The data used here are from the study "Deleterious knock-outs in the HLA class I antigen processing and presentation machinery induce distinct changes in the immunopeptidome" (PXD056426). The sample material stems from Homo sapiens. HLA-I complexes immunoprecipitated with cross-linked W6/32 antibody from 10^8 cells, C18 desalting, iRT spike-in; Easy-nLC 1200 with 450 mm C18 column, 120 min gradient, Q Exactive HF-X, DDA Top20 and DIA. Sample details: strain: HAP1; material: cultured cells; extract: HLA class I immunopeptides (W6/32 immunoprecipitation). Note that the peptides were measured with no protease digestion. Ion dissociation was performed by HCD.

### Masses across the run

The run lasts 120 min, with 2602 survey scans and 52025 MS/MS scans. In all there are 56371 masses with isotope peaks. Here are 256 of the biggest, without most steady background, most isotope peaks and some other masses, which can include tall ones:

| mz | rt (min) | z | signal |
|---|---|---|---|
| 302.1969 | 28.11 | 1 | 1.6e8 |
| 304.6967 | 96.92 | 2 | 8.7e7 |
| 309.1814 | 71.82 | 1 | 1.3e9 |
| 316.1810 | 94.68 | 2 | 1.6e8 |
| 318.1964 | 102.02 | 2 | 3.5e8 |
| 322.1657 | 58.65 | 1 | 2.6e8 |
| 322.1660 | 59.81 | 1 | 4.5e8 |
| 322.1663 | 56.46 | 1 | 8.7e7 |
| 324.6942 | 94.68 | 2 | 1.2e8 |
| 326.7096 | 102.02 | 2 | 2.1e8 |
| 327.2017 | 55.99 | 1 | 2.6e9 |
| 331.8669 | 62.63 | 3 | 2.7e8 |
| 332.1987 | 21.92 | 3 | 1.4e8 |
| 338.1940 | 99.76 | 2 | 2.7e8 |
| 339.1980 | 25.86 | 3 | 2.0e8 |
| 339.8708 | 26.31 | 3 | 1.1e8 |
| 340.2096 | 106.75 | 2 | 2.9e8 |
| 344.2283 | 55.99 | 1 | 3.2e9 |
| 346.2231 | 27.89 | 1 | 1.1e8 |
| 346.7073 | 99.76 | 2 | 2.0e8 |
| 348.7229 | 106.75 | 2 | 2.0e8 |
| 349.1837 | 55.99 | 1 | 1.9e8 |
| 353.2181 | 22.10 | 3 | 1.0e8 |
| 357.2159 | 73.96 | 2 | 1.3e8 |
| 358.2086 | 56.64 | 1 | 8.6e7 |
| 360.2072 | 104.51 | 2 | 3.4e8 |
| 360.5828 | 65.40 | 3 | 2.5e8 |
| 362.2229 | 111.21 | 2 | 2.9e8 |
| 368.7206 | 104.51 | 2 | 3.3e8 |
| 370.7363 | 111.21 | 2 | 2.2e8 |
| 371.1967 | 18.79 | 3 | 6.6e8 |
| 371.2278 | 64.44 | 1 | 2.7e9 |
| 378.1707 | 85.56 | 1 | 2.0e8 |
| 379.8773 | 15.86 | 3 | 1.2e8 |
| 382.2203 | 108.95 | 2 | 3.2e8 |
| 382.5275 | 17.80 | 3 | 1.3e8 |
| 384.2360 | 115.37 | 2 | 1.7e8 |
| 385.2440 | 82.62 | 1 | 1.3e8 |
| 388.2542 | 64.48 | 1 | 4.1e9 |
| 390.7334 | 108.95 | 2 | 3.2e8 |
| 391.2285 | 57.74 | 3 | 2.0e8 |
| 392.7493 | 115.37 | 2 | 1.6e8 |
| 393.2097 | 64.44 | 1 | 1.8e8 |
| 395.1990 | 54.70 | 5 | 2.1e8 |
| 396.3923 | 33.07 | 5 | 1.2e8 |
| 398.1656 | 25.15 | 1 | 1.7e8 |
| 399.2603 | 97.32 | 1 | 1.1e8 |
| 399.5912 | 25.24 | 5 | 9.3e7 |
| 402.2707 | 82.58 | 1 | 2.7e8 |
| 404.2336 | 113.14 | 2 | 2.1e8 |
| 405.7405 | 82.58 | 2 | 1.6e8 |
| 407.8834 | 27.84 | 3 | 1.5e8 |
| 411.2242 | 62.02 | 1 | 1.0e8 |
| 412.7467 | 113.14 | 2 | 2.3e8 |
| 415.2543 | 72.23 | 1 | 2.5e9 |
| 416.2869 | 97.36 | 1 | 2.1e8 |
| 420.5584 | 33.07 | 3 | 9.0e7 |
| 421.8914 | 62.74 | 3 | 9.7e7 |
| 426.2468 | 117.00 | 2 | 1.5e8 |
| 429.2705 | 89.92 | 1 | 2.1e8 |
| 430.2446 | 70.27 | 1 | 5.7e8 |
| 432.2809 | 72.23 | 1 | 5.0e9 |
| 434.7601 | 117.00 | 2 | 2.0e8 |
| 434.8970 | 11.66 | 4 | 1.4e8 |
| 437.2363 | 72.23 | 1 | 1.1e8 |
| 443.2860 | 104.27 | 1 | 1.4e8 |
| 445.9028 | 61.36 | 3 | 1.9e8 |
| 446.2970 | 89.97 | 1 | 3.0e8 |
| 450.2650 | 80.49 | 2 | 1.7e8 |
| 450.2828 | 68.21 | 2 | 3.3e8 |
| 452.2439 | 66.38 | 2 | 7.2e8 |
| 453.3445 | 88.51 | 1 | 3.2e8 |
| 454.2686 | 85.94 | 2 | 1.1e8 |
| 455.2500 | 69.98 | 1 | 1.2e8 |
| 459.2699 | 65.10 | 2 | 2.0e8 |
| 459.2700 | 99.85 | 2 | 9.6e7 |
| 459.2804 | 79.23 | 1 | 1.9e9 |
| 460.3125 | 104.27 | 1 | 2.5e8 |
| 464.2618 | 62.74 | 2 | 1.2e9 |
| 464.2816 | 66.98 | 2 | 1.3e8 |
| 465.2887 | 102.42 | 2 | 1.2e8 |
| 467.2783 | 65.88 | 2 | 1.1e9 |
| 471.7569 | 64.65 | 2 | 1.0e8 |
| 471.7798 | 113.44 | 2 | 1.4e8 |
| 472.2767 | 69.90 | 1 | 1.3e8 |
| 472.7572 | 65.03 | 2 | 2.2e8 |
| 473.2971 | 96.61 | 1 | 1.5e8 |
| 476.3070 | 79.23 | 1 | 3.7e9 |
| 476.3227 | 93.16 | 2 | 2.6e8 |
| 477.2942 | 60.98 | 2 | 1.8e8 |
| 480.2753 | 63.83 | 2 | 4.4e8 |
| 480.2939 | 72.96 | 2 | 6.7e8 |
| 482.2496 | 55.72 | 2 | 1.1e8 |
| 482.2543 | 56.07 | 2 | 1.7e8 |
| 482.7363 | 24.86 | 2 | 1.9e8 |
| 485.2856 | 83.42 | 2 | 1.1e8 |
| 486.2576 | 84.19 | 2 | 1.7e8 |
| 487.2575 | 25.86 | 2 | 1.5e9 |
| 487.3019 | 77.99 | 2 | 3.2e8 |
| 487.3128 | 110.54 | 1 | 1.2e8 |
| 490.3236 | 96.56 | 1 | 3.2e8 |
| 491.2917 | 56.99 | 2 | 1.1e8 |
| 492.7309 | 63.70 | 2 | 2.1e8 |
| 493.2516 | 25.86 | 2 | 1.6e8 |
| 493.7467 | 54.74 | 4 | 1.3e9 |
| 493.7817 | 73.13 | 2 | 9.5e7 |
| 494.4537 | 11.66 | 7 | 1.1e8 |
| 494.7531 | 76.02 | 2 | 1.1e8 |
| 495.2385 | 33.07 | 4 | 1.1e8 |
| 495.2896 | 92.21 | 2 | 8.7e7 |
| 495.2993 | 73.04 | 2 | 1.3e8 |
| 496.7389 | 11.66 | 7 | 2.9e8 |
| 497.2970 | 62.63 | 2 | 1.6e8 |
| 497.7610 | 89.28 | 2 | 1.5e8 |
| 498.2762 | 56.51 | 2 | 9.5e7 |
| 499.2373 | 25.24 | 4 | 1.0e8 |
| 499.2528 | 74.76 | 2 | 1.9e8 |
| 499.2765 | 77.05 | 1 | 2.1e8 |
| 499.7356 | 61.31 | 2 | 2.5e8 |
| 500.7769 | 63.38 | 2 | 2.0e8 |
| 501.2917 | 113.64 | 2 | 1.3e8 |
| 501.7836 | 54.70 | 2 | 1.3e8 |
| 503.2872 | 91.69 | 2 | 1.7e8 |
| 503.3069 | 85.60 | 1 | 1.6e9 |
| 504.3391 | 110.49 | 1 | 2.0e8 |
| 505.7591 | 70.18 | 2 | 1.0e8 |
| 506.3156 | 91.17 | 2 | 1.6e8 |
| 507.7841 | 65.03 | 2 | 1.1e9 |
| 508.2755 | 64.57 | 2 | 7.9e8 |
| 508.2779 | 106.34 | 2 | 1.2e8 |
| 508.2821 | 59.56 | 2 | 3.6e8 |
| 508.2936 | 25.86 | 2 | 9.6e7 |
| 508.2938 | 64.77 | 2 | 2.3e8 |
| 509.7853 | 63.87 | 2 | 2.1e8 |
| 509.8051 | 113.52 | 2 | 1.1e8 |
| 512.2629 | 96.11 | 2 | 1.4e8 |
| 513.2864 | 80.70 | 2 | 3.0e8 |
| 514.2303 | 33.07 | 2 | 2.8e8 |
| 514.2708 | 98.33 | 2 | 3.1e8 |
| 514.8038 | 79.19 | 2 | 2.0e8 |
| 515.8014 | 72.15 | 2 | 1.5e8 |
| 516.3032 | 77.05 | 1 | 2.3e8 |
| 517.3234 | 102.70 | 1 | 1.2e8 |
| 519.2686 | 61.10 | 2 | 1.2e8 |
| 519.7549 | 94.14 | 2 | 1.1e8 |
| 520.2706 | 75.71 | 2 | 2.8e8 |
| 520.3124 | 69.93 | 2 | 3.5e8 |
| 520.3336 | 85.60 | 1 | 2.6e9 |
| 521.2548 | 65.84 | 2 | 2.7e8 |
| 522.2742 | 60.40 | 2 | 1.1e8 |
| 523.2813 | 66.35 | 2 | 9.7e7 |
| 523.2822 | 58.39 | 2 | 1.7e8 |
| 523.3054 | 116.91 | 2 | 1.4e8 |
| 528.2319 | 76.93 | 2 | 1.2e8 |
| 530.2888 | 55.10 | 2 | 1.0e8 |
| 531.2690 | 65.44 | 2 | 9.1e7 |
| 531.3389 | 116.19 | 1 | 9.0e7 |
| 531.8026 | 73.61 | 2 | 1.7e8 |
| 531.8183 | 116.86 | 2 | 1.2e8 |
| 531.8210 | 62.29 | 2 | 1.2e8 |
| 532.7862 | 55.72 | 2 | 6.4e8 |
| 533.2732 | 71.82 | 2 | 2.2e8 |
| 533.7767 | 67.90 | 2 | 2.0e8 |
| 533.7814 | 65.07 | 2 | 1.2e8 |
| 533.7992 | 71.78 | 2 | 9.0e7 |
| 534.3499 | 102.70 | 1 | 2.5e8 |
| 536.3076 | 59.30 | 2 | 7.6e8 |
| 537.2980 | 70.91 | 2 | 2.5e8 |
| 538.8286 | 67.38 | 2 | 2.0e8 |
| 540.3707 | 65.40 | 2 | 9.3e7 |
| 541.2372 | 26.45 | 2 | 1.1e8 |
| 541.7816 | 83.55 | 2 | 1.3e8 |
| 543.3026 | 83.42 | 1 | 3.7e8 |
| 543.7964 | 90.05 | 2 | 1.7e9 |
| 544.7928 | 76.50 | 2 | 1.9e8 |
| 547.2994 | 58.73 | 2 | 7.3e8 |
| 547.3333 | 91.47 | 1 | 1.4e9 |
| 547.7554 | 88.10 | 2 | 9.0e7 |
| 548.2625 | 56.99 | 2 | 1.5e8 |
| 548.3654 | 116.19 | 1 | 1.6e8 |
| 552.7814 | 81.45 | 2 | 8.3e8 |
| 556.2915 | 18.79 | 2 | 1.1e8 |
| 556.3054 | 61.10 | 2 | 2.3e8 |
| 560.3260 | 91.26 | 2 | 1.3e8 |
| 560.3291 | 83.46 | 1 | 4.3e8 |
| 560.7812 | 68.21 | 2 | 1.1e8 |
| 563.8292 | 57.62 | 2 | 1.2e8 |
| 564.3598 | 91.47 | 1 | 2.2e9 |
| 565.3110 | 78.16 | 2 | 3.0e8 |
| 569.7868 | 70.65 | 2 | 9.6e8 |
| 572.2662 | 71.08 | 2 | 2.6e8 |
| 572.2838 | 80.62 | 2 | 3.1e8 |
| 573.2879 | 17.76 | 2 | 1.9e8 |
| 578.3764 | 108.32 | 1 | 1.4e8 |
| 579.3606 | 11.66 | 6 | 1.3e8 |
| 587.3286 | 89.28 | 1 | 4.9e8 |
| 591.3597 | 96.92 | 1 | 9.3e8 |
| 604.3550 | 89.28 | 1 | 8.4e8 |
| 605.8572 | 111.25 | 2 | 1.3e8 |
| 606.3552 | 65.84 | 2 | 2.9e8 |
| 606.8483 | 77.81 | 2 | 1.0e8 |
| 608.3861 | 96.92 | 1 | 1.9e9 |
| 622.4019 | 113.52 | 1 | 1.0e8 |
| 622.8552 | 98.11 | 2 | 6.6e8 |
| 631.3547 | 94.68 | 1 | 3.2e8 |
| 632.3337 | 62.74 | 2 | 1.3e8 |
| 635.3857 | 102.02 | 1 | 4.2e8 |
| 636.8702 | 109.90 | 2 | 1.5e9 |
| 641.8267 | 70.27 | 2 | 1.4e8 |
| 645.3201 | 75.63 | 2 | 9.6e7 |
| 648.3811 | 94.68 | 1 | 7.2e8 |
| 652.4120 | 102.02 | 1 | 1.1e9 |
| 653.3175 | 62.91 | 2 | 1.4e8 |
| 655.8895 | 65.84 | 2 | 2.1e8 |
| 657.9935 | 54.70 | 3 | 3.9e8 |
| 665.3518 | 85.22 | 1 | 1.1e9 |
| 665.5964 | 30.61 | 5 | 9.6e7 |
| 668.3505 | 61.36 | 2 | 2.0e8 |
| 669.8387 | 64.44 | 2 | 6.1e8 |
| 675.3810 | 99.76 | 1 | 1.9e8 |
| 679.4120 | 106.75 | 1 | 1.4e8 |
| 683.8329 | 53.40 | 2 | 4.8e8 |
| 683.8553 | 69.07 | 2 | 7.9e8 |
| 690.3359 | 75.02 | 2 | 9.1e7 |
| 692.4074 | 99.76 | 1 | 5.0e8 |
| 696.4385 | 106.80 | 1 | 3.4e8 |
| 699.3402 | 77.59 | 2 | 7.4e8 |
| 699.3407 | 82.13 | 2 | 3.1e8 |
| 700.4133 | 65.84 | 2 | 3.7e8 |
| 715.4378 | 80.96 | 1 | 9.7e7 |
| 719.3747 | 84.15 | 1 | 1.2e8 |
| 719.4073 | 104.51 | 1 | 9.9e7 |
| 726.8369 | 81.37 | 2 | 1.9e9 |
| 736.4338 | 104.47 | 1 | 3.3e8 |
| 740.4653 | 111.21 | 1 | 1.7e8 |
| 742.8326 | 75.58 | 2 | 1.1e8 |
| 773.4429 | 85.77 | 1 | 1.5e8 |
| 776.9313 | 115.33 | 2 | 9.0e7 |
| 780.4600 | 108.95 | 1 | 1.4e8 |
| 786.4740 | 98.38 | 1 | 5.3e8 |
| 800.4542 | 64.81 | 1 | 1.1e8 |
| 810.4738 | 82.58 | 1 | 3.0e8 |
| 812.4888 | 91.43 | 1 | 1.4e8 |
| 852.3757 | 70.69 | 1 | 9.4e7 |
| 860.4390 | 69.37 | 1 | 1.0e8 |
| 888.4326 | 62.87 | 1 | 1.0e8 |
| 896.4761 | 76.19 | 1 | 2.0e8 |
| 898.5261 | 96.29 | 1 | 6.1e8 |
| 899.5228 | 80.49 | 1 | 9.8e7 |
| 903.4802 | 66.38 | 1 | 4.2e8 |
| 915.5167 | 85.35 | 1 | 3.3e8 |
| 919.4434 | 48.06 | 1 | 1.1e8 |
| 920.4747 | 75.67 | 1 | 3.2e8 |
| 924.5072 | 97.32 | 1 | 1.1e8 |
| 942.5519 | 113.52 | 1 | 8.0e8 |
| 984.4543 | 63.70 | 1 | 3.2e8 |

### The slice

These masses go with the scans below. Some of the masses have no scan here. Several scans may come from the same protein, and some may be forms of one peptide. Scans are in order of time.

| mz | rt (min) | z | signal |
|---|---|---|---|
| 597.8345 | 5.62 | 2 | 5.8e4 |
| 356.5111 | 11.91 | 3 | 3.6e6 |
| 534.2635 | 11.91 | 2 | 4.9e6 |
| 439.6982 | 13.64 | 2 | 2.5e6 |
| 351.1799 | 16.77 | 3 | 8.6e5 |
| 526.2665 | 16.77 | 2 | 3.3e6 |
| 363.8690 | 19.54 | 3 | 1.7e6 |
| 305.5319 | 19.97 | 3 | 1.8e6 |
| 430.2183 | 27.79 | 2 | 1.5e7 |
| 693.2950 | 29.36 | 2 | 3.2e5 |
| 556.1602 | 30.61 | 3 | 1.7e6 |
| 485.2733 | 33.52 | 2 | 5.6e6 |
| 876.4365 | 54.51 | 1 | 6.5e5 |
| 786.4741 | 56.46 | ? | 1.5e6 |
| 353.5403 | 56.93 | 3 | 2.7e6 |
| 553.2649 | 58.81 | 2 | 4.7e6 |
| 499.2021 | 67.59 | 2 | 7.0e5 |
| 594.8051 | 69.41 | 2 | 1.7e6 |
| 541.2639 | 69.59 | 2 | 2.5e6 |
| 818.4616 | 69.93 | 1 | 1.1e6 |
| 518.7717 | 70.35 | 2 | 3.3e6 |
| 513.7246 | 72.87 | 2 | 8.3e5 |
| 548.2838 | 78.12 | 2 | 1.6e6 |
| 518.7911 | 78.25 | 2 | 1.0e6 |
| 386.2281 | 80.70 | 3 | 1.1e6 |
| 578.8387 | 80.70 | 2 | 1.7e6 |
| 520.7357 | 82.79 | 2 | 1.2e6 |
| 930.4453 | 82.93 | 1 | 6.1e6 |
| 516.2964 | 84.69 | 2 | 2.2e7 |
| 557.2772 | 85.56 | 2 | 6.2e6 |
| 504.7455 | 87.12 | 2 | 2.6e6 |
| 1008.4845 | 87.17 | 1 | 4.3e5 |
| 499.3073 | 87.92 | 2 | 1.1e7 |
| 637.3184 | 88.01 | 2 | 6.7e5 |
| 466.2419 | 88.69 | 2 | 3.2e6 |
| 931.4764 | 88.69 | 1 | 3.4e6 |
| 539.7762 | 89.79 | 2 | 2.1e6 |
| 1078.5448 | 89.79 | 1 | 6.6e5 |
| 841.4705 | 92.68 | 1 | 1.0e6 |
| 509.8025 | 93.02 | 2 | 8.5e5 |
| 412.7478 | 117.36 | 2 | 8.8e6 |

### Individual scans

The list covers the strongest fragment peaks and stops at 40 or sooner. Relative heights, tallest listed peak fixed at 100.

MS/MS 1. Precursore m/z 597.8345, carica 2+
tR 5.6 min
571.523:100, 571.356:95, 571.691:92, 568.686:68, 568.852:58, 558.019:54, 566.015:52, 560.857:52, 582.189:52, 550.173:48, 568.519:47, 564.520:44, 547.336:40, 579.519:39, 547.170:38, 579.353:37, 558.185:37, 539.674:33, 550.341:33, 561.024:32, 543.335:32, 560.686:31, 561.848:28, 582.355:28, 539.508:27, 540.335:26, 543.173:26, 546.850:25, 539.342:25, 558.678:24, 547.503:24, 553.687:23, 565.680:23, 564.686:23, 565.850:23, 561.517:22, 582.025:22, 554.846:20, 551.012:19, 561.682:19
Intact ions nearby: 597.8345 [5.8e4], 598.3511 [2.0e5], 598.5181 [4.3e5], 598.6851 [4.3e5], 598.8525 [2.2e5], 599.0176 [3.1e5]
Assignments: no assignments
Likeliest peptide: none found

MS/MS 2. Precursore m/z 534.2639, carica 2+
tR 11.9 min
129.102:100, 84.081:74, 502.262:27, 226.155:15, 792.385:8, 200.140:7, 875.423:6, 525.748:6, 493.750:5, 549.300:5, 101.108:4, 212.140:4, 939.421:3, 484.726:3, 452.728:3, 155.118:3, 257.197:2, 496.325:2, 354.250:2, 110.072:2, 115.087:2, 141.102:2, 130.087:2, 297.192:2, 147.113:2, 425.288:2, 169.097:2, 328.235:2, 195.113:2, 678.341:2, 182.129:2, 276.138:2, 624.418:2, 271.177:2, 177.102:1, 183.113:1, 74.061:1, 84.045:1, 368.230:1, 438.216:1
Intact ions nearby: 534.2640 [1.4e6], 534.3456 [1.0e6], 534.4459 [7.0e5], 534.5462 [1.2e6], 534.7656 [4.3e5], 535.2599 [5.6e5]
Assignments: y5 549.300, y6 678.341, y7 792.385, y8 939.421, b2 276.138, y8-CH4SO 875.423, b2-CH4SO 212.140, a1 101.108, precursor-CH4SO²⁺ 502.262, precursor-NH3²⁺ 525.748, imm(T) 74.061, imm(E-H2O) 84.045, imm(K-NH3) 84.081
Likeliest peptide: KM[Oxidation]NESTRSV
Estimated confidence: 90%
Alternative assignments: none found
Protein: DNA replication licensing factor MCM4 (MCM4, P33991)

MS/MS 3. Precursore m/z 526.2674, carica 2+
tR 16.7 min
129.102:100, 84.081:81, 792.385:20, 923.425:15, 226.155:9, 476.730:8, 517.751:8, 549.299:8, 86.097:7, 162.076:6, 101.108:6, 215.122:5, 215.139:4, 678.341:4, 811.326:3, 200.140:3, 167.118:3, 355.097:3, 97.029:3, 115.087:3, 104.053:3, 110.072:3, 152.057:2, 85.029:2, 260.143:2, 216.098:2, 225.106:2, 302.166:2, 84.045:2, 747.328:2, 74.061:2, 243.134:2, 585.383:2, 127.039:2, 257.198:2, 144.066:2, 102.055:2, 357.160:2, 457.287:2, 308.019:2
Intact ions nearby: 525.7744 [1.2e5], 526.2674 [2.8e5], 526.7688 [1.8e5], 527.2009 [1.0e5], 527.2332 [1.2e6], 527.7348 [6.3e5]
Against scan 2, this peptide measures about 15.99 Da lighter. Shared peaks include that scan's y5, y6 and y7. Shifted by that mass: that scan's b2 to 260.143, y8 to 923.425.
Assignments: y5 549.299, y6 678.341, y7 792.385, y8 923.425, b2 260.143, b3-NH3 357.160, a1 101.108, precursor-NH3²⁺ 517.751, imm(T) 74.061, imm(E-H2O) 84.045, imm(K-NH3) 84.081, imm(E) 102.055, imm(M) 104.053
Likeliest peptide: KMNESTRSV
Estimated confidence: 99%
Alternative assignments: none found
Protein: DNA replication licensing factor MCM4 (MCM4, P33991)

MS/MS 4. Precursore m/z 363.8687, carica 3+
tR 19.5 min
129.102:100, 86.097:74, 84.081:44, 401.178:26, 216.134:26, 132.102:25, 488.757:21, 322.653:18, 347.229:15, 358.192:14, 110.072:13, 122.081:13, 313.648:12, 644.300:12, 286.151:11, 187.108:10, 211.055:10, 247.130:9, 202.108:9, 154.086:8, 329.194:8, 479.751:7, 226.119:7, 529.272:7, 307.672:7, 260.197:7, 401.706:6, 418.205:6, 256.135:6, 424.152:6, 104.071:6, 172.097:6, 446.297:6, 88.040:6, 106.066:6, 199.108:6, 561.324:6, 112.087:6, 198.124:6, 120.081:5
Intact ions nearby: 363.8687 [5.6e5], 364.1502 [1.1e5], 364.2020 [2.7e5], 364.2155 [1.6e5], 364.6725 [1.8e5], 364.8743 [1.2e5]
Assignments: y1 132.102, y2 260.197, y3 347.229, y4 446.297, y5 561.324, b2 286.151, b3 401.178, b4 529.272, b5 644.300, b5²⁺ 322.653, b8²⁺ 479.751, b4-H2O²⁺ 256.135, b5-H2O²⁺ 313.648, precursor-NH3³⁺ 358.192, internal VS 187.108, internal SK-H2O 198.124, internal SK 216.134, imm(K-NH3) 84.081, imm(L/I) 86.097, imm(D) 88.040, imm(R-NH3) 112.087
Likeliest peptide: REDKDVSKL
Estimated confidence: 99%
Alternative assignments: none found
Protein: Tubby-related protein 4 (TULP4, Q9NRJ4)

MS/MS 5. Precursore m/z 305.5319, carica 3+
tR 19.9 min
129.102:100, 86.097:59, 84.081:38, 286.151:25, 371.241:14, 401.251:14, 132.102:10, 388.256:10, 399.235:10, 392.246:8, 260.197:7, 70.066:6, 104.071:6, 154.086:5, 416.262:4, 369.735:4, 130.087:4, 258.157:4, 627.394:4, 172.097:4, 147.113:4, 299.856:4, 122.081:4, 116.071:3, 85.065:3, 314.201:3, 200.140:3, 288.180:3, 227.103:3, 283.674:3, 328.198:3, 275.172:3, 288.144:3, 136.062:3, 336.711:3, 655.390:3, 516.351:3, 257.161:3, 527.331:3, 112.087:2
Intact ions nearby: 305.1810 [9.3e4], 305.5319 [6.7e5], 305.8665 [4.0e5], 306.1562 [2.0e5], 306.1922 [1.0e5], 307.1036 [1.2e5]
Assignments: y1 132.102, y2 260.197, y4 388.256, y5 516.351, b2 286.151, b3 399.235, b4 527.331, b6 655.390, b6²⁺ 328.198, b7²⁺ 392.246, b5-H2O²⁺ 283.674, a2 258.157, a3 371.241, a6 627.394, precursor-NH3³⁺ 299.856, internal AK 200.140, internal KGA 257.161, imm(K-NH3) 84.081, imm(L/I) 86.097, imm(R-NH3) 112.087
Likeliest peptide: RELKGAKL
Estimated confidence: 90%
Alternative assignments: RELKQLK (confidence 10%)
More than one sequence is compatible with the scan.
Protein: Structural maintenance of chromosomes protein 1A (SMC1A, Q14683)

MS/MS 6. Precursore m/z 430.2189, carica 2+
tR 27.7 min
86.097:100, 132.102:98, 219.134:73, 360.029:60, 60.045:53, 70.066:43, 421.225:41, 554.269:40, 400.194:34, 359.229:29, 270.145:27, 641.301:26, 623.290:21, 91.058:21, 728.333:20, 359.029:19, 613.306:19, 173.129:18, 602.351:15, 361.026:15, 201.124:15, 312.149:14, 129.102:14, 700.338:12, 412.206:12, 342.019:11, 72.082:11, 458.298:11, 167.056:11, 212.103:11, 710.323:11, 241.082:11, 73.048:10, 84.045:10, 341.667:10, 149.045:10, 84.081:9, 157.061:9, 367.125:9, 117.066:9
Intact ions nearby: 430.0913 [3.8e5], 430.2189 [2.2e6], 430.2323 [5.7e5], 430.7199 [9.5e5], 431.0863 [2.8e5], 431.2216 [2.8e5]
Assignments: y1 132.102, y2 219.134, b4 400.194, b6 554.269, b7 641.301, b8 728.333, y2-H2O 201.124, b7-H2O 623.290, b7-H2O²⁺ 312.149, b8-H2O 710.323, a7 613.306, a8 700.338, internal GGP 212.103, imm(S) 60.045, imm(P) 70.066, imm(E-H2O) 84.045, imm(L/I) 86.097
Likeliest peptide: REGGPGSSL
Estimated confidence: 99%
Alternative assignments: none found
Protein: Pleckstrin homology domain-containing family H member 1 (PLEKHH1, Q9ULM0)

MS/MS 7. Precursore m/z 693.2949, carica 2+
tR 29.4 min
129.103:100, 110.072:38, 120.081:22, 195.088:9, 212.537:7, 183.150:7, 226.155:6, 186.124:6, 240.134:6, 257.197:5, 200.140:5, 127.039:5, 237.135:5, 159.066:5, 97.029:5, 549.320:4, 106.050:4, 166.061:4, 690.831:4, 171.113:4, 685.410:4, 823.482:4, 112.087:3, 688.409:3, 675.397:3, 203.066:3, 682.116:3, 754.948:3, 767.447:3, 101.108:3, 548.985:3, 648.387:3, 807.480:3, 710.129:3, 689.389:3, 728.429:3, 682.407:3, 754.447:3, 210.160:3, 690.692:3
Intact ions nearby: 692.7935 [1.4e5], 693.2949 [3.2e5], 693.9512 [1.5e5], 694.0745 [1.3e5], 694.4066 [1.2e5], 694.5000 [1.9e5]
Assignments: no assignments
Likeliest peptide: unassigned

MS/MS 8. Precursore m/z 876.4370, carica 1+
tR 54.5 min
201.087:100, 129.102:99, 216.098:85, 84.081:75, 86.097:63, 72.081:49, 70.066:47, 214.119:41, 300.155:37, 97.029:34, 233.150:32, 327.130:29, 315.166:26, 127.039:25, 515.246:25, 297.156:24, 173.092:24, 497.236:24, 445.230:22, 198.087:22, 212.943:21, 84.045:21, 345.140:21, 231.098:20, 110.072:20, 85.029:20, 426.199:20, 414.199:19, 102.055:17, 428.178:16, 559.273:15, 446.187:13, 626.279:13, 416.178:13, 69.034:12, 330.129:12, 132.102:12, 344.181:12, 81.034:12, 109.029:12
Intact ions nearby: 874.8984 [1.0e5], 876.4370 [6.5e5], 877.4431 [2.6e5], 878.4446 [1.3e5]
Assignments: y1 132.102, y2 233.150, b2 201.087, b3 300.155, b4 414.199, b5 515.246, y3-H2O 344.181, y4-H2O 445.230, y5-H2O 559.273, b5-H2O 497.236, b6-H2O 626.279, a2 173.092, internal VNT-H2O 297.156, internal VNT 315.166, internal NTE-H2O 327.130, internal NTE 345.140, internal NTET 446.187, imm(V) 72.081, imm(E-H2O) 84.045, imm(L/I) 86.097, imm(E) 102.055
Likeliest peptide: AEVNTETL
Estimated confidence: 99%
Alternative assignments: none found
Protein: MYND-type zinc finger-containing chromatin reader ZMYND8 (ZMYND8, Q9ULU4)

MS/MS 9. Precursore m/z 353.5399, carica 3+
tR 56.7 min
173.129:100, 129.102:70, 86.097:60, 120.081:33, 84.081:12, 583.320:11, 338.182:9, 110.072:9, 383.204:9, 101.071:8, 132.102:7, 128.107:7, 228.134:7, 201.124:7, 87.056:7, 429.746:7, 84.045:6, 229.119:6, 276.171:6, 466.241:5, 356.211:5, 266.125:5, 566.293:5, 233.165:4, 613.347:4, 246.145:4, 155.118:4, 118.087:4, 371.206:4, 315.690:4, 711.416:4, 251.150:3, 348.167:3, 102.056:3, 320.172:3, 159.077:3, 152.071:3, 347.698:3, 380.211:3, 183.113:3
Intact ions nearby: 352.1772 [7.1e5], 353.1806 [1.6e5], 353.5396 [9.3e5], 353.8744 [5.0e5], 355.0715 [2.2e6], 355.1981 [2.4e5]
Assignments: y1 118.087, y2 246.145, y3 383.204, y5 583.320, y6 711.416, y6²⁺ 356.211, y7²⁺ 429.746, b2 201.124, y2-H2O 228.134, y2-NH3 229.119, y5-NH3 566.293, y6-NH3²⁺ 347.698, b2-H2O 183.113, a2 173.129, internal LH 251.150, internal HQ 266.125, internal FK 276.171, internal SLH-H2O 320.172, internal SLH 338.182, internal SLHQ 466.241, imm(Q-NH3) 84.045, imm(K-NH3) 84.081, imm(L/I) 86.097, imm(Q) 101.071, imm(H) 110.072, imm(F) 120.081
Likeliest peptide: SIFKSLHQV
Estimated confidence: 99%
Alternative assignments: none found
Protein: Nischarin (NISCH, Q9Y2I1)

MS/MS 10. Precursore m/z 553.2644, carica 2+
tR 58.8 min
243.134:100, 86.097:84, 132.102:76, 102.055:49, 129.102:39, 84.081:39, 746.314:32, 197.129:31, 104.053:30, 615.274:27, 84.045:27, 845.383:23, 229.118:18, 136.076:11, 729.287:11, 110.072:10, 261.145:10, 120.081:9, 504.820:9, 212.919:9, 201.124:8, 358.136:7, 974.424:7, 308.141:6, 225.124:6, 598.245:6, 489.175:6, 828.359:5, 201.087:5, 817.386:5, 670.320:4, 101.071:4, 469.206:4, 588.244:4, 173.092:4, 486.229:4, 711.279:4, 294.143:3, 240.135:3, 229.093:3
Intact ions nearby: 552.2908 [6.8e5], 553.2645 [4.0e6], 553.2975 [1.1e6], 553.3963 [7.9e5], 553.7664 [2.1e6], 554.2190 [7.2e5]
Assignments: y1 132.102, y2 261.145, b4 486.229, b5 615.274, b5²⁺ 308.141, b6 746.314, b7 845.383, b8 974.424, y2-H2O 243.134, b2-H2O 240.135, b4-NH3 469.206, b5-NH3 598.245, b6-NH3 729.287, b7-NH3 828.359, a7 817.386, internal VE-CO 201.124, internal NN 229.093, internal VE 229.118, internal ENN 358.136, internal NNEM 489.175, imm(E-H2O) 84.045, imm(K-NH3) 84.081, imm(L/I) 86.097, imm(E) 102.055, imm(M) 104.053
Likeliest peptide: KENNEMVEL
Estimated confidence: 99%
Alternative assignments: none found
Protein: Protein bicaudal D homolog 1 (BICD1, Q96G01)

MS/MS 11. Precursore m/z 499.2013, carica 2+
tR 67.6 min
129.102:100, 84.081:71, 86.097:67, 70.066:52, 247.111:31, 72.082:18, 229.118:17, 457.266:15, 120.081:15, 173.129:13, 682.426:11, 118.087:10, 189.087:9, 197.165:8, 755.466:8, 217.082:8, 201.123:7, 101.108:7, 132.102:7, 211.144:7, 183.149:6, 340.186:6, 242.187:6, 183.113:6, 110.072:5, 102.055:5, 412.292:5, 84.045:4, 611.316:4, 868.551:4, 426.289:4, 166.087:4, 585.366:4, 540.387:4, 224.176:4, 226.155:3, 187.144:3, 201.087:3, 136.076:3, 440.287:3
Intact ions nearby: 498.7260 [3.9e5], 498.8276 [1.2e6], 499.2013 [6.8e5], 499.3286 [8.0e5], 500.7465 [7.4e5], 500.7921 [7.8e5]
Assignments: y2 247.111, b2 217.082, a2 189.087, imm(P) 70.066, imm(E-H2O) 84.045, imm(E) 102.055, imm(F) 120.081
Likeliest peptide: SEESGNFPM
Estimated confidence: 85%
Alternative assignments: none found
Protein: GAS2-like protein 3 (GAS2L3, Q86XJ1)
Probably mixed in: KLGLKPLEV [z=2] - y1 118.087, b2 242.187, b4 412.292, y4 457.266, b5 540.387, y7 755.466, y8 868.551

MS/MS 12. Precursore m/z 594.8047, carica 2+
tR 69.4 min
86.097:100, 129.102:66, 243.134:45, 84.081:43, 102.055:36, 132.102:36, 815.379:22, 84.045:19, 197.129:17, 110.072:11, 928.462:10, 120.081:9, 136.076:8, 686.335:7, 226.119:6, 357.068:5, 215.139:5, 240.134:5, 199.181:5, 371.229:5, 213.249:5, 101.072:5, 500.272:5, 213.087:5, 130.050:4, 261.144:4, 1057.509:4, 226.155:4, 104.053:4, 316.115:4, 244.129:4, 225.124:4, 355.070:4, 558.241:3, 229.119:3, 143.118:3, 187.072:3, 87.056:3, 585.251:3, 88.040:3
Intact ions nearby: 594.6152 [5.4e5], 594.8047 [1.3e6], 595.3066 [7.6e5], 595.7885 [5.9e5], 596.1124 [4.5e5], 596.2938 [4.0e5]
Assignments: y1 132.102, y2 261.144, b3 371.229, b4 500.272, b6 686.335, b7 815.379, b8 928.462, b9 1057.509, y2-H2O 243.134, b2-H2O 240.134, internal EG 187.072, internal EGE 316.115, imm(E-H2O) 84.045, imm(K-NH3) 84.081, imm(L/I) 86.097, imm(E) 102.055
Likeliest peptide: KEIEGEEIEI
Estimated confidence: 99%
Alternative assignments: none found
Protein: Heterogeneous nuclear ribonucleoprotein R (HNRNPR, O43390)

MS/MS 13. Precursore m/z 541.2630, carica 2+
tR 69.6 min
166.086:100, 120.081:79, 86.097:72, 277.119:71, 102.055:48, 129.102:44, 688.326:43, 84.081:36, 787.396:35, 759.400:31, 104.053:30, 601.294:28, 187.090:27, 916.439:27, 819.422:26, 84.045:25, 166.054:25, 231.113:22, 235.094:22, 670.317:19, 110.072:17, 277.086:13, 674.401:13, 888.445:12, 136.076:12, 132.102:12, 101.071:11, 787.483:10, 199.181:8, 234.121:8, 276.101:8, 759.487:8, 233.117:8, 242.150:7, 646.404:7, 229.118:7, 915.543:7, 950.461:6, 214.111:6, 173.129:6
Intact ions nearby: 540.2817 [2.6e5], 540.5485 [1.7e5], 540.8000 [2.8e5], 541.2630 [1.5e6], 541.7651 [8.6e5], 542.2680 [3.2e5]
Assignments: y1 166.086, b5 601.294, b6 688.326, b7 787.396, b8 916.439, y2-H2O 277.119, b6-H2O 670.317, a7 759.400, a8 888.445, internal LD 229.118, imm(E-H2O) 84.045, imm(L/I) 86.097, imm(E) 102.055, imm(F) 120.081
Likeliest peptide: RESLDSVEF
Estimated confidence: 99%
Alternative assignments: none found
Protein: SCL-interrupting locus protein (STIL, Q15468)

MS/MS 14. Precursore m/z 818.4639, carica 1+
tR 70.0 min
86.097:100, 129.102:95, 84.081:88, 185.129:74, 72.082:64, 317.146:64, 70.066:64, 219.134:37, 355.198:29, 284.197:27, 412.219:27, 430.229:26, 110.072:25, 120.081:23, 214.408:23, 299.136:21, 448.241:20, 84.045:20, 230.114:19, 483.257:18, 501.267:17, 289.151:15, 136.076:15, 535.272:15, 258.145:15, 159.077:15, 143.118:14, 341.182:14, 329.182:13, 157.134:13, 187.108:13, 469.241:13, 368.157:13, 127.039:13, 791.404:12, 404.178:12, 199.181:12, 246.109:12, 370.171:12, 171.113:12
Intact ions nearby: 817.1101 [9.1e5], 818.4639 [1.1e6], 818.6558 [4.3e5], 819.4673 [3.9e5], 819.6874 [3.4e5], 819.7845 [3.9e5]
Assignments: y2 219.134, y5 448.241, y6 535.272, b2 185.129, b3 284.197, y4-H2O 329.182, y5-H2O 430.229, a2 157.134, internal TGA 230.114, internal STG 246.109, internal AVS 258.145, internal STGA 317.146, imm(V) 72.082, imm(L/I) 86.097
Likeliest peptide: IAVSTGASL
Estimated confidence: 90%
Alternative assignments: none found
Protein: SCL-interrupting locus protein (STIL, Q15468)

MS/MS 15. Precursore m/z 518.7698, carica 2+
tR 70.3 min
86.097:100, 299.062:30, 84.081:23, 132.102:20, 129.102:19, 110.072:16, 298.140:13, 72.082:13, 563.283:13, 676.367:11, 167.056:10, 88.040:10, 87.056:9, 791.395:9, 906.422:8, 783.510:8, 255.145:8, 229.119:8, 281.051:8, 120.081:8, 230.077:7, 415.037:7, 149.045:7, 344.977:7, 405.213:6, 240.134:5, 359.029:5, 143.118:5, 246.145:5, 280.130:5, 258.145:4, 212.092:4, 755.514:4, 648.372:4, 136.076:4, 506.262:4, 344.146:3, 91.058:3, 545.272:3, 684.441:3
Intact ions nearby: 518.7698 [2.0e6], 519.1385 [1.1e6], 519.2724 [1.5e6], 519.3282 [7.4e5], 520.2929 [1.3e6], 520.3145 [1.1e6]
Assignments: y1 132.102, y2 246.145, b2 258.145, b3 405.213, b4 506.262, b5 563.283, b6 676.367, b7 791.395, y2-NH3 229.119, y3-NH3 344.146, b2-H2O 240.134, b5-H2O 545.272, a6 648.372, internal DN 230.077, imm(K-NH3) 84.081, imm(L/I) 86.097, imm(N) 87.056, imm(D) 88.040, imm(F) 120.081
Likeliest peptide: KEFTGIDNL
Estimated confidence: 99%
Alternative assignments: none found
Protein: Midasin (MDN1, Q9NU22)

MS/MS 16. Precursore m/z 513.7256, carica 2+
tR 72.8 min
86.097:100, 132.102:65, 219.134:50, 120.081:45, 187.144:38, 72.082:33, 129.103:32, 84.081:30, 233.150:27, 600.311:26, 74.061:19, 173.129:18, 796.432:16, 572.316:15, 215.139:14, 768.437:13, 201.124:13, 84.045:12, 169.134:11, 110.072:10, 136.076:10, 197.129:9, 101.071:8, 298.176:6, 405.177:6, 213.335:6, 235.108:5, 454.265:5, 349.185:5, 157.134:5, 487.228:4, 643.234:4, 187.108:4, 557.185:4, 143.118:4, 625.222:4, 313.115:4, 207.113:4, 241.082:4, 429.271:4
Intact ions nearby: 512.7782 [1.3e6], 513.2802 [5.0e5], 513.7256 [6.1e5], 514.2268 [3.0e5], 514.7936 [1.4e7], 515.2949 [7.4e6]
Assignments: y1 132.102, y2 219.134, y2-H2O 201.124, b2-NH3 241.082, b5-NH3 557.185, b6-H2O 643.234, a1 101.071, internal SF-CO 207.113, internal SF 235.108, imm(E-H2O) 84.045, imm(L/I) 86.097, imm(F) 120.081
Likeliest peptide: QEDNSSFSL
Estimated confidence: 90%
Alternative assignments: none found
Protein: Integrator complex subunit 3 (INTS3, Q68E01)

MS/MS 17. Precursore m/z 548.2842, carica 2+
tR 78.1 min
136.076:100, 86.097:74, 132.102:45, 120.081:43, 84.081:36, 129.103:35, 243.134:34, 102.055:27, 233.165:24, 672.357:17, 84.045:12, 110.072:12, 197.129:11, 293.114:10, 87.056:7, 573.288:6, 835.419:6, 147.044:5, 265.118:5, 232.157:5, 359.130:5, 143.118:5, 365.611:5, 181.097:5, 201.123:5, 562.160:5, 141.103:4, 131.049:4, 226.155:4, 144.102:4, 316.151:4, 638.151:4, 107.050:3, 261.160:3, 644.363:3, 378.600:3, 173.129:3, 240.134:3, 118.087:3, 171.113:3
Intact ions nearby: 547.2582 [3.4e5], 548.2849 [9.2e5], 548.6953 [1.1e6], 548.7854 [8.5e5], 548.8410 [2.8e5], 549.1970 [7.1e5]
Assignments: y1 132.102, b5 573.288, b6 672.357, b7 835.419, y2-H2O 243.134, b2-H2O 240.134, a6 644.363, internal SL-CO 173.129, internal SL 201.123, internal YE-CO 265.118, internal YE 293.114, internal SLD 316.151, imm(E-H2O) 84.045, imm(K-NH3) 84.081, imm(L/I) 86.097, imm(E) 102.055, imm(Y) 136.076
Likeliest peptide: KESLDVYEL
Estimated confidence: 99%
Alternative assignments: none found
Protein: Acid ceramidase (ASAH1, Q13510)

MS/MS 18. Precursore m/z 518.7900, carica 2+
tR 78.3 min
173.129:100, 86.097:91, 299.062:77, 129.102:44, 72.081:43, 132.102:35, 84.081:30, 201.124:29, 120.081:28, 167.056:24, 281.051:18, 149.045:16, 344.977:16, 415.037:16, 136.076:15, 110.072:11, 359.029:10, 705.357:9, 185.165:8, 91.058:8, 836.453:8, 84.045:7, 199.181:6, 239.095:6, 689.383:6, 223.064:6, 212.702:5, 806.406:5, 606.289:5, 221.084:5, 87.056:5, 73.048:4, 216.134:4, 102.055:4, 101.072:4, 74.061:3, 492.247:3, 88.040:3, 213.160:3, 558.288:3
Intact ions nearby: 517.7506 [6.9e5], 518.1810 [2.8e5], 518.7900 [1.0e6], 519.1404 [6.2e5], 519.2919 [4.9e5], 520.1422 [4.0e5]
Assignments: y1 132.102, y6 689.383, y7 836.453, b2 201.124, b7 806.406, y2-H2O 213.160, a2 173.129, internal SK 216.134, internal FSKE 492.247, imm(V) 72.081, imm(E-H2O) 84.045, imm(K-NH3) 84.081, imm(L/I) 86.097, imm(N) 87.056, imm(E) 102.055, imm(F) 120.081
Likeliest peptide: SLFSKENVL
Estimated confidence: 95%
Alternative assignments: none found
Protein: Midasin (MDN1, Q9NU22)

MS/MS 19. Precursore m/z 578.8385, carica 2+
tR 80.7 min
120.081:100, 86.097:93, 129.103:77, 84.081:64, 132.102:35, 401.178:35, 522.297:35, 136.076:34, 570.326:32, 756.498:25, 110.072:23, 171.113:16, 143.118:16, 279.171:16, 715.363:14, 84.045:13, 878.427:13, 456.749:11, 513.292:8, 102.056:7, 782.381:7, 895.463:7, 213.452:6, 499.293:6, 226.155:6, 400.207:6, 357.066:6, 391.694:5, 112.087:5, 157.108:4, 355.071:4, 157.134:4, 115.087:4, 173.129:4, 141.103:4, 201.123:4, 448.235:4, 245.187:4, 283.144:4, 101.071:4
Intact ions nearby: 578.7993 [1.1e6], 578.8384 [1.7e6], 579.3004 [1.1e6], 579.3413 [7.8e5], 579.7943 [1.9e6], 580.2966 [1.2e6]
Assignments: y1 132.102, y2 245.187, y6 756.498, b3 401.178, b6²⁺ 400.207, b7²⁺ 456.749, b8²⁺ 513.292, b6-NH3 782.381, b6-NH3²⁺ 391.694, b7-NH3 895.463, b7-NH3²⁺ 448.235, precursor-NH3²⁺ 570.326, imm(E-H2O) 84.045, imm(L/I) 86.097, imm(E) 102.056, imm(R-NH3) 112.087
Likeliest peptide: REDIRELIL
Estimated confidence: 99%
Alternative assignments: none found
Protein: Sentrin-specific protease 7 (SENP7, Q9BQF6)

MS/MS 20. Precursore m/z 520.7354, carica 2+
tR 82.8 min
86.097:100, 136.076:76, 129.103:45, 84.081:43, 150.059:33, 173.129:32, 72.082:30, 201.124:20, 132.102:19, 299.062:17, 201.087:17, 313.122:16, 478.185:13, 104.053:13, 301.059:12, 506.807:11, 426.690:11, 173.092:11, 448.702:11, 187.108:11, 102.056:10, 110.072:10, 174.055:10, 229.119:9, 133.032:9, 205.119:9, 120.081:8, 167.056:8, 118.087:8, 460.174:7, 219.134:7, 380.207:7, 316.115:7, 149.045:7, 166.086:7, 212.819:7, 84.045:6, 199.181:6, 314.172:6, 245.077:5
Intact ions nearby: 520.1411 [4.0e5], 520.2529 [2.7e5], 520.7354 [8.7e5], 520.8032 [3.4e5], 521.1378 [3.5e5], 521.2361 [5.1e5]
Assignments: y1 150.059, y2 313.122, b2 201.087, b3 314.172, a2 173.092, internal EV-CO 201.124, internal EV 229.119, internal DE 245.077, internal ADE 316.115, imm(V) 72.082, imm(E-H2O) 84.045, imm(L/I) 86.097, imm(E) 102.056, imm(M) 104.053, imm(Y) 136.076
Likeliest peptide: AEIADEVYM
Estimated confidence: 95%
Alternative assignments: none found
Protein: Zinc finger Y-chromosomal protein (ZFY, P08048) (or a close relative)

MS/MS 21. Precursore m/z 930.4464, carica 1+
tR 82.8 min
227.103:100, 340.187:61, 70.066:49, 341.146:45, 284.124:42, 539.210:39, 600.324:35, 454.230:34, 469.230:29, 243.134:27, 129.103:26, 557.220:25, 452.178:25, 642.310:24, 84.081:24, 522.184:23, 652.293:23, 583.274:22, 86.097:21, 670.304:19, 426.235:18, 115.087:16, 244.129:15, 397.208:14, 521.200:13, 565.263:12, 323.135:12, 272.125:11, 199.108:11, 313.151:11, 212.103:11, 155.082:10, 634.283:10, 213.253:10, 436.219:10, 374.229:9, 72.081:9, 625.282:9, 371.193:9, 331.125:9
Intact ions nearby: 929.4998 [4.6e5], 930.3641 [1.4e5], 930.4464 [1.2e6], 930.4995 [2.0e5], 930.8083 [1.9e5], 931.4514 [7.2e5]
Assignments: y3 374.229, y5 600.324, b4 331.125, b6 557.220, b7 670.304, y2-H2O 243.134, b6-H2O 539.210, b7-H2O 652.293, a7 642.310, internal GGP 212.103, internal GPE 284.124, internal PEL 340.187, internal EGGP 341.146, internal GPEL 397.208, internal PELE 469.230, imm(P) 70.066, imm(L/I) 86.097
Likeliest peptide: SEGGPELEL
Estimated confidence: 90%
Alternative assignments: none found
Protein: Transcription factor 20 (TCF20, Q9UGU0)

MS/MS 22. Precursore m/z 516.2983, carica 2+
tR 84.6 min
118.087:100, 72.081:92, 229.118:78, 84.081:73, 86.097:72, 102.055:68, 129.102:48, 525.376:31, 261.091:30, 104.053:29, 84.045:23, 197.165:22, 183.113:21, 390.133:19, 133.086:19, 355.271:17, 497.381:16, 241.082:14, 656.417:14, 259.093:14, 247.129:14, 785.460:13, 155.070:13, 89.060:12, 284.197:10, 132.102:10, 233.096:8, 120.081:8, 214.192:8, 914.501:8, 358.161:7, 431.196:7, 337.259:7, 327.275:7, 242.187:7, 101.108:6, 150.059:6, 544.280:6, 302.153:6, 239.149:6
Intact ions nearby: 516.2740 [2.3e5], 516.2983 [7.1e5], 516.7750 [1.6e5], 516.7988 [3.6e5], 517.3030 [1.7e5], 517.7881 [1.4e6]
Assignments: y1 118.087, y2 247.129, b2 242.187, b3 355.271, b5 525.376, b6 656.417, b7 785.460, b8 914.501, y2-H2O 229.118, y3-H2O 358.161, b3-H2O 337.259, a1 101.108, a2 214.192, a3 327.275, a5 497.381, internal ME-CO 233.096, internal EE-H2O 241.082, internal EE 259.093, internal ME 261.091, internal IIG 284.197, internal GIM 302.153, internal MEE 390.133, internal GIME 431.196, imm(V) 72.081, imm(E-H2O) 84.045, imm(K-NH3) 84.081, imm(L/I) 86.097, imm(E) 102.055, imm(M) 104.053
Likeliest peptide: KIIGIMEEV
Estimated confidence: 99%
Alternative assignments: none found
Protein: DNA mismatch repair protein Msh6 (MSH6, P52701)

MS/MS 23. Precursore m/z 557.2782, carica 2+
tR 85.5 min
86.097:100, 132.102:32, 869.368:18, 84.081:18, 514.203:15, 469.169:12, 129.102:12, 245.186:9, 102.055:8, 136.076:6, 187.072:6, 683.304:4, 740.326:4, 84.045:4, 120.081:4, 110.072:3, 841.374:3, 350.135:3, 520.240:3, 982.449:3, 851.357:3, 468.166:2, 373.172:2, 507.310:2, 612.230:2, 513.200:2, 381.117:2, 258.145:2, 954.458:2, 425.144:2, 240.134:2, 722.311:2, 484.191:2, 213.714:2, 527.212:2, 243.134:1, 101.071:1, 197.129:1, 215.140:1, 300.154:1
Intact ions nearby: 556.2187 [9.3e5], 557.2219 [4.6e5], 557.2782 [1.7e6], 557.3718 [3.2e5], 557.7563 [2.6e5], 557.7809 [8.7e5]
Assignments: y1 132.102, y2 245.186, b2 258.145, b3 373.172, b4 520.240, b5 683.304, b6 740.326, b7 869.368, b8 982.449, b2-H2O 240.134, b6-H2O 722.311, b7-H2O 851.357, a7 841.374, a8 954.458, internal GE 187.072, internal EI-CO 215.140, internal EI 243.134, internal GEI 300.154, internal YGE 350.135, imm(E-H2O) 84.045, imm(K-NH3) 84.081, imm(L/I) 86.097, imm(E) 102.055, imm(F) 120.081, imm(Y) 136.076
Likeliest peptide: KEDFYGEIL
Estimated confidence: 99%
Alternative assignments: none found
Protein: Riboflavin kinase (RFK, Q969G6)

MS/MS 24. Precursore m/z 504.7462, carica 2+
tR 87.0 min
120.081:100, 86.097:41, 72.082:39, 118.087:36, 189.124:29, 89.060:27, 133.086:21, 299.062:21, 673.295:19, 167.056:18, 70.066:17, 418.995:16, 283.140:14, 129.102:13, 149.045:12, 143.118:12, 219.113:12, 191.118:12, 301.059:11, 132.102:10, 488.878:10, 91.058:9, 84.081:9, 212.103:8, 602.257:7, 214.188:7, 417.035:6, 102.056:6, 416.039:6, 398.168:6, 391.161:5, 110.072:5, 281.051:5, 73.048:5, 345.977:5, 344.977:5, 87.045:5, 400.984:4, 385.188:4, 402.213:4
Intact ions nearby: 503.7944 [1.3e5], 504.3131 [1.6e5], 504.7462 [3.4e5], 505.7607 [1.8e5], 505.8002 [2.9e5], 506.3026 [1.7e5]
Assignments: y1 118.087, y2 189.124, b3 391.161, b5 602.257, b6 673.295, internal AF-CO 191.118, internal PN 212.103, internal AF 219.113, internal PNA 283.140, internal DPNA 398.168, imm(P) 70.066, imm(V) 72.082, imm(F) 120.081
Likeliest peptide: FQDPNAFAV
Estimated confidence: 99%
Alternative assignments: none found
Protein: Protein NPAT (NPAT, Q14207)

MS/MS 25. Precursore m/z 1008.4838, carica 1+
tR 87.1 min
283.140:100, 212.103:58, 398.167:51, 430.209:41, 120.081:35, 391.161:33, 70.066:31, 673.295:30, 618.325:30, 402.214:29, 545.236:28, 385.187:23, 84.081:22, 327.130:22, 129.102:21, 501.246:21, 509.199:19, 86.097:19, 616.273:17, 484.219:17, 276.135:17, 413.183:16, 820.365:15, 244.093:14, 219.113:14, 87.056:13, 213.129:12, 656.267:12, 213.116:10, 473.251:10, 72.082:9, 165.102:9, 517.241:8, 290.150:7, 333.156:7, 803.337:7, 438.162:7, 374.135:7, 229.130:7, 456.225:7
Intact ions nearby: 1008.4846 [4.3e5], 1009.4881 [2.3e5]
Assignments: y6 618.325, b2 276.135, b3 391.161, b6 673.295, b7 820.365, b6-NH3 656.267, b7-NH3 803.337, internal PNA 283.140, internal AFA 290.150, internal DPN 327.130, internal NAF 333.156, internal DPNA 398.167, internal PNAF 430.209, internal PNAFA 501.246, imm(P) 70.066, imm(V) 72.082, imm(N) 87.056, imm(F) 120.081
Likeliest peptide: FQDPNAFAV
Estimated confidence: 99%
Alternative assignments: none found
Protein: Protein NPAT (NPAT, Q14207)

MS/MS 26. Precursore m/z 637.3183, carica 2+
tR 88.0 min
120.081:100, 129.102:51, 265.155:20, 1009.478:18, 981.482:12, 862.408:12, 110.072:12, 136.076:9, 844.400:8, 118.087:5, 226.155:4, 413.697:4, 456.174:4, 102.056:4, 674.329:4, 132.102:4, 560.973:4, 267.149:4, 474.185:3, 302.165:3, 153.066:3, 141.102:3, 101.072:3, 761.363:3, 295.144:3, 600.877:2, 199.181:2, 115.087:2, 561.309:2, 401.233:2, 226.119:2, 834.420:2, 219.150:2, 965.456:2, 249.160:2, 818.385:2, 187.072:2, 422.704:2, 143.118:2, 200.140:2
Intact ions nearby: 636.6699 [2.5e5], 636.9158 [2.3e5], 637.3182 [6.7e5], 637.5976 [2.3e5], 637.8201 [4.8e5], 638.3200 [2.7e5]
Assignments: y1 118.087, y2 265.155, b3 401.233, b6 674.329, b7 761.363, b8 862.408, b9 1009.478, b8-H2O 844.400, b8-H2O²⁺ 422.704, a8 834.420, a9 981.482, internal GE 187.072, internal FF-CO 267.149, internal FF 295.144, imm(E) 102.056, imm(F) 120.081
Likeliest peptide: RIMSGESTFFV
Estimated confidence: 99%
Alternative assignments: none found
Protein: DNA mismatch repair protein Msh6 (MSH6, P52701)

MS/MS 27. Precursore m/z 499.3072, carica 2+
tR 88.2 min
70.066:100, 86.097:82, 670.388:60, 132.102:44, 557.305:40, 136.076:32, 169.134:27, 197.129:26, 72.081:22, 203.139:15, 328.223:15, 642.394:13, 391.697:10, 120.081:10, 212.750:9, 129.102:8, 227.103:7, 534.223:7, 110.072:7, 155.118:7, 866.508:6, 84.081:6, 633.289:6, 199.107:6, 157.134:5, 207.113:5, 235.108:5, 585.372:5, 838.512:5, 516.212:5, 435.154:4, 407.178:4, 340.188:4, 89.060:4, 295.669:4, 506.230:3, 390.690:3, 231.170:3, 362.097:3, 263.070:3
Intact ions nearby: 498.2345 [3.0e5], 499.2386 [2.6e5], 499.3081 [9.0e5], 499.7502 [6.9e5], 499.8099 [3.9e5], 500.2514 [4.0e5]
Assignments: y1 132.102, y2 231.170, b3 328.223, b6 670.388, b8 866.508, b2-H2O 197.129, a6 642.394, a8 838.512, imm(P) 70.066, imm(V) 72.081, imm(L/I) 86.097
Likeliest peptide: TLLREGPVL
Estimated confidence: 90%
Alternative assignments: none found
Protein: FYVE, RhoGEF and PH domain-containing protein 2 (FGD2, Q7Z6J4)

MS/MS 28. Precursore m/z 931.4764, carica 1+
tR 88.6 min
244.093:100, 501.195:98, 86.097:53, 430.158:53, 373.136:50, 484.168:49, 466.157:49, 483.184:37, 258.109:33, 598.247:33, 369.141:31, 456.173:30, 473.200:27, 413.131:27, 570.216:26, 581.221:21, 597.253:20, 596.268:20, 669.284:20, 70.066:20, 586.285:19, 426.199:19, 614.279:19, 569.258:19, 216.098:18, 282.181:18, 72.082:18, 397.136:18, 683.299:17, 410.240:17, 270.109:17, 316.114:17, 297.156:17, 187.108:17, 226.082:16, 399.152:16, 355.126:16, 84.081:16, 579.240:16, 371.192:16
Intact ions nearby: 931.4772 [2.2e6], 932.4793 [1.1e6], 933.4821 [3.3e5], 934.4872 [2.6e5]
Assignments: b2 244.093, b3 373.136, b4 430.158, b5 501.195, b6 614.279, b4-NH3 413.131, b5-H2O 483.184, b5-NH3 484.168, b6-H2O 596.268, b6-NH3 597.253, b7-H2O 683.299, a2 216.098, a5 473.200, a6 586.285, internal SV 187.108, internal EGA 258.109, internal EEG 316.114, internal EGAL 371.192, imm(V) 72.082, imm(L/I) 86.097
Likeliest peptide: NEEGALSVL
Estimated confidence: 99%
Alternative assignments: none found
Protein: Heterogeneous nuclear ribonucleoprotein R (HNRNPR, O43390)

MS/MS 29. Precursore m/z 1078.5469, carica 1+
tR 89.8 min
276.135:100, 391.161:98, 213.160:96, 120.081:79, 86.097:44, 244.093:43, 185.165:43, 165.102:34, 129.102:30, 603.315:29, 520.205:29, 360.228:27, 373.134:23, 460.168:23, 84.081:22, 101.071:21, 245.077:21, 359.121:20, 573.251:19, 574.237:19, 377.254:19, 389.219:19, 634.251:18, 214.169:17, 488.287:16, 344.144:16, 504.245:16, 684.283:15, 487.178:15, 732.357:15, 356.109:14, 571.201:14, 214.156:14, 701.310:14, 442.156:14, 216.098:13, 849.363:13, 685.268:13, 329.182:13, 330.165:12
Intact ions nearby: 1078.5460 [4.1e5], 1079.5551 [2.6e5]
Assignments: b2 213.160, b3 360.228, b4 488.287, b5 603.315, b6 732.357, y3-H2O 329.182, y5-H2O 573.251, y5-NH3 574.237, y6-H2O 701.310, y7-NH3 849.363, a2 185.165, internal DEN 359.121, internal QDE 373.134, internal LFQ 389.219, internal FQD 391.161, internal DENT 460.168, internal QDEN 487.178, internal LFQD 504.245, internal FQDE 520.205, imm(L/I) 86.097, imm(Q) 101.071, imm(F) 120.081
Likeliest peptide: VLFQDENTL
Estimated confidence: 99%
Alternative assignments: none found
Protein: Denticleless protein homolog (DTL, Q9NZJ0)

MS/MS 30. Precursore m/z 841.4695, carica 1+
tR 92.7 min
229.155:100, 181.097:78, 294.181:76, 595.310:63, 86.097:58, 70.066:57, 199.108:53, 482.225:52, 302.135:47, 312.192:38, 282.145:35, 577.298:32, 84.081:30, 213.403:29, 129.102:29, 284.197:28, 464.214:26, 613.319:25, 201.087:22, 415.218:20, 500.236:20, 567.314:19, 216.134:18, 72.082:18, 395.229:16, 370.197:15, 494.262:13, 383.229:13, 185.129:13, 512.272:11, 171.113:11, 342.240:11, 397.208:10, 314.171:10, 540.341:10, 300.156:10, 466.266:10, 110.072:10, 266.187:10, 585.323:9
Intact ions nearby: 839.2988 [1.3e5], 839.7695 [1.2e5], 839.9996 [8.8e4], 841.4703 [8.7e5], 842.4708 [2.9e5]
Assignments: y2 229.155, y3 342.240, y5 540.341, b2 201.087, b3 302.135, b5 500.236, b6 613.319, b5-H2O 482.225, b6-H2O 595.310, a6 585.323, internal TP-CO 171.113, internal TP-H2O 181.097, internal TP 199.108, internal TPT-H2O 282.145, internal PTI-H2O 294.181, internal TPT 300.156, internal PTI 312.192, imm(P) 70.066, imm(L/I) 86.097
Likeliest peptide: AETPTIPL
Estimated confidence: 95%
Alternative assignments: none found
Protein: MICOS complex subunit MIC60 (IMMT, Q16891)

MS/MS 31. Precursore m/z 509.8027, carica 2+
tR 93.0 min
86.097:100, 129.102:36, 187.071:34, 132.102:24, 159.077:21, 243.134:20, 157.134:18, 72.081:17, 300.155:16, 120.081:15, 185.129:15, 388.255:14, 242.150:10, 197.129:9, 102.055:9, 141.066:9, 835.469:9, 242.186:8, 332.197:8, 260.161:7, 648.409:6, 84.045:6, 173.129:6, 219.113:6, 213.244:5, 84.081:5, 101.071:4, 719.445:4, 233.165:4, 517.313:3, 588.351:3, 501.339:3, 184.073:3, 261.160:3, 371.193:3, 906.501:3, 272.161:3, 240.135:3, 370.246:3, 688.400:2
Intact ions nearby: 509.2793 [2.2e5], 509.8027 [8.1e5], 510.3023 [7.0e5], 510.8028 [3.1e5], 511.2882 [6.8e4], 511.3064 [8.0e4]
Assignments: y1 132.102, y2 260.161, y3 388.255, y4 501.339, y5 648.409, y6 719.445, b2 187.071, b3 300.155, b4 371.193, y2-H2O 242.150, y2-NH3 243.134, y3-H2O 370.246, a2 159.077, a3 272.161, internal LA-CO 157.134, internal LA 185.129, internal AF 219.113, internal FI-CO 233.165, internal IK 242.186, internal FI 261.160, internal LAF 332.197, internal FIKQ 517.313, imm(E-H2O) 84.045, imm(K-NH3) 84.081, imm(L/I) 86.097, imm(Q) 101.071, imm(E) 102.055, imm(F) 120.081
Likeliest peptide: GELAFIKQL
Estimated confidence: 90%
Alternative assignments: AIDAFLKQL (confidence 10%)
More than one sequence is compatible with the scan.
Protein: Microtubule-associated serine/threonine-protein kinase 4 (MAST4, O15021)

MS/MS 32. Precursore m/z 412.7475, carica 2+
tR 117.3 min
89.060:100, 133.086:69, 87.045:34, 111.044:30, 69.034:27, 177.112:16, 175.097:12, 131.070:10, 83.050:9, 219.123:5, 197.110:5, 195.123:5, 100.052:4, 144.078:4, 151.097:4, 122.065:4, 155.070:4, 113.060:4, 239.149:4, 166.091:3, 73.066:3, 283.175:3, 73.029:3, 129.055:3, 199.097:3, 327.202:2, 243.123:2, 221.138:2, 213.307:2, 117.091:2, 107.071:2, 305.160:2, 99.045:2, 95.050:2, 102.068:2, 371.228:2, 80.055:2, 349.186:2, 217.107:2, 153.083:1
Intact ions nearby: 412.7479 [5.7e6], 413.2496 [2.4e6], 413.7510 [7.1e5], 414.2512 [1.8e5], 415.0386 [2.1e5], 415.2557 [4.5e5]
Assignments: no assignments
Likeliest peptide: no reliable match

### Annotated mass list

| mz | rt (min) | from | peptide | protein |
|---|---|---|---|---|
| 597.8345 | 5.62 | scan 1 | not assigned | - |
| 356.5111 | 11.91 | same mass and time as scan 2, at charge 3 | KM[Oxidation]NESTRSV | MCM4 |
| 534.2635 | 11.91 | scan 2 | KM[Oxidation]NESTRSV | MCM4 |
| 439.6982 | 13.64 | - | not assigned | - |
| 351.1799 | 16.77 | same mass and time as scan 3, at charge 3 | KMNESTRSV | MCM4 |
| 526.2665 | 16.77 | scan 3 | KMNESTRSV | MCM4 |
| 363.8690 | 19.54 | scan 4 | REDKDVSKL | TULP4 |
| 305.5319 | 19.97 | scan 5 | RELKGAKL | SMC1A |
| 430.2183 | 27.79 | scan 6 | REGGPGSSL | PLEKHH1 |
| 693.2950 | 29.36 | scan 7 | not assigned | - |
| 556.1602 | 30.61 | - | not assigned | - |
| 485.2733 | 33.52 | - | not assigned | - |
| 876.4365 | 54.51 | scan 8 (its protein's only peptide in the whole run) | AEVNTETL | ZMYND8 (rests on one peptide) |
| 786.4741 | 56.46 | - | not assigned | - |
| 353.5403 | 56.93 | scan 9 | SIFKSLHQV | NISCH |
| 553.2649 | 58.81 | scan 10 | KENNEMVEL | BICD1 |
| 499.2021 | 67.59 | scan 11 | SEESGNFPM | GAS2L3 |
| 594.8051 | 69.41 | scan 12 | KEIEGEEIEI | HNRNPR |
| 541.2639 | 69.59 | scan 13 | RESLDSVEF | STIL |
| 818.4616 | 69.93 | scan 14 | IAVSTGASL | STIL |
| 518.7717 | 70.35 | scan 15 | KEFTGIDNL | MDN1 |
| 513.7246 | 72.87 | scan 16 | QEDNSSFSL | INTS3 |
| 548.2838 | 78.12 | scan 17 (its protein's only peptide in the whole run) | KESLDVYEL | ASAH1 (rests on one peptide) |
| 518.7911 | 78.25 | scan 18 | SLFSKENVL | MDN1 |
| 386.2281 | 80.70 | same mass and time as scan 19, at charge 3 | REDIRELIL | SENP7 |
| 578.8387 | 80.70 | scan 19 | REDIRELIL | SENP7 |
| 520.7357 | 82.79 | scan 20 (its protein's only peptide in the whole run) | AEIADEVYM | ZFY (or a close relative) (rests on one peptide) |
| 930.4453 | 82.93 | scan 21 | SEGGPELEL | TCF20 |
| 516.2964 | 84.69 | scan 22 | KIIGIMEEV | MSH6 |
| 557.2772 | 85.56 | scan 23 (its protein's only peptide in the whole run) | KEDFYGEIL | RFK (rests on one peptide) |
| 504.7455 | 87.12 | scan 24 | FQDPNAFAV | NPAT |
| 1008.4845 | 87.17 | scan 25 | FQDPNAFAV | NPAT |
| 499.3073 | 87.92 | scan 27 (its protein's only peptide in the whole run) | TLLREGPVL | FGD2 (rests on one peptide) |
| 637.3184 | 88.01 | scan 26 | RIMSGESTFFV | MSH6 |
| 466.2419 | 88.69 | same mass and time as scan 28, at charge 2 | NEEGALSVL | HNRNPR |
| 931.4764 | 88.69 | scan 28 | NEEGALSVL | HNRNPR |
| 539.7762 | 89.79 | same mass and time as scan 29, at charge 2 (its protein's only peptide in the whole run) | VLFQDENTL | DTL (rests on one peptide) |
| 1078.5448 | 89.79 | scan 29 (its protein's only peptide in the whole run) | VLFQDENTL | DTL (rests on one peptide) |
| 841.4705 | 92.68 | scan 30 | AETPTIPL | IMMT |
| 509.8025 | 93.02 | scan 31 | GELAFIKQL | MAST4 |
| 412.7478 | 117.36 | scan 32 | not assigned | - |

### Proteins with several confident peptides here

- Scans 12 and 28: 2 peptides of Heterogeneous nuclear ribonucleoprotein R (HNRNPR, O43390). These scans cover residues 72-80 and 397-406 of its 633 residues.
- Scans 13 and 14: 2 peptides of SCL-interrupting locus protein (STIL, Q15468). These scans cover residues 178-186 and 790-798 of its 1287 residues.
- Scans 15 and 18: 2 peptides of Midasin (MDN1, Q9NU22). These scans cover residues 1335-1343 and 1695-1703 of its 5596 residues.
- Scans 22 and 26: 2 peptides of DNA mismatch repair protein Msh6 (MSH6, P52701). These scans cover residues 870-878 and 1182-1192 of its 1360 residues.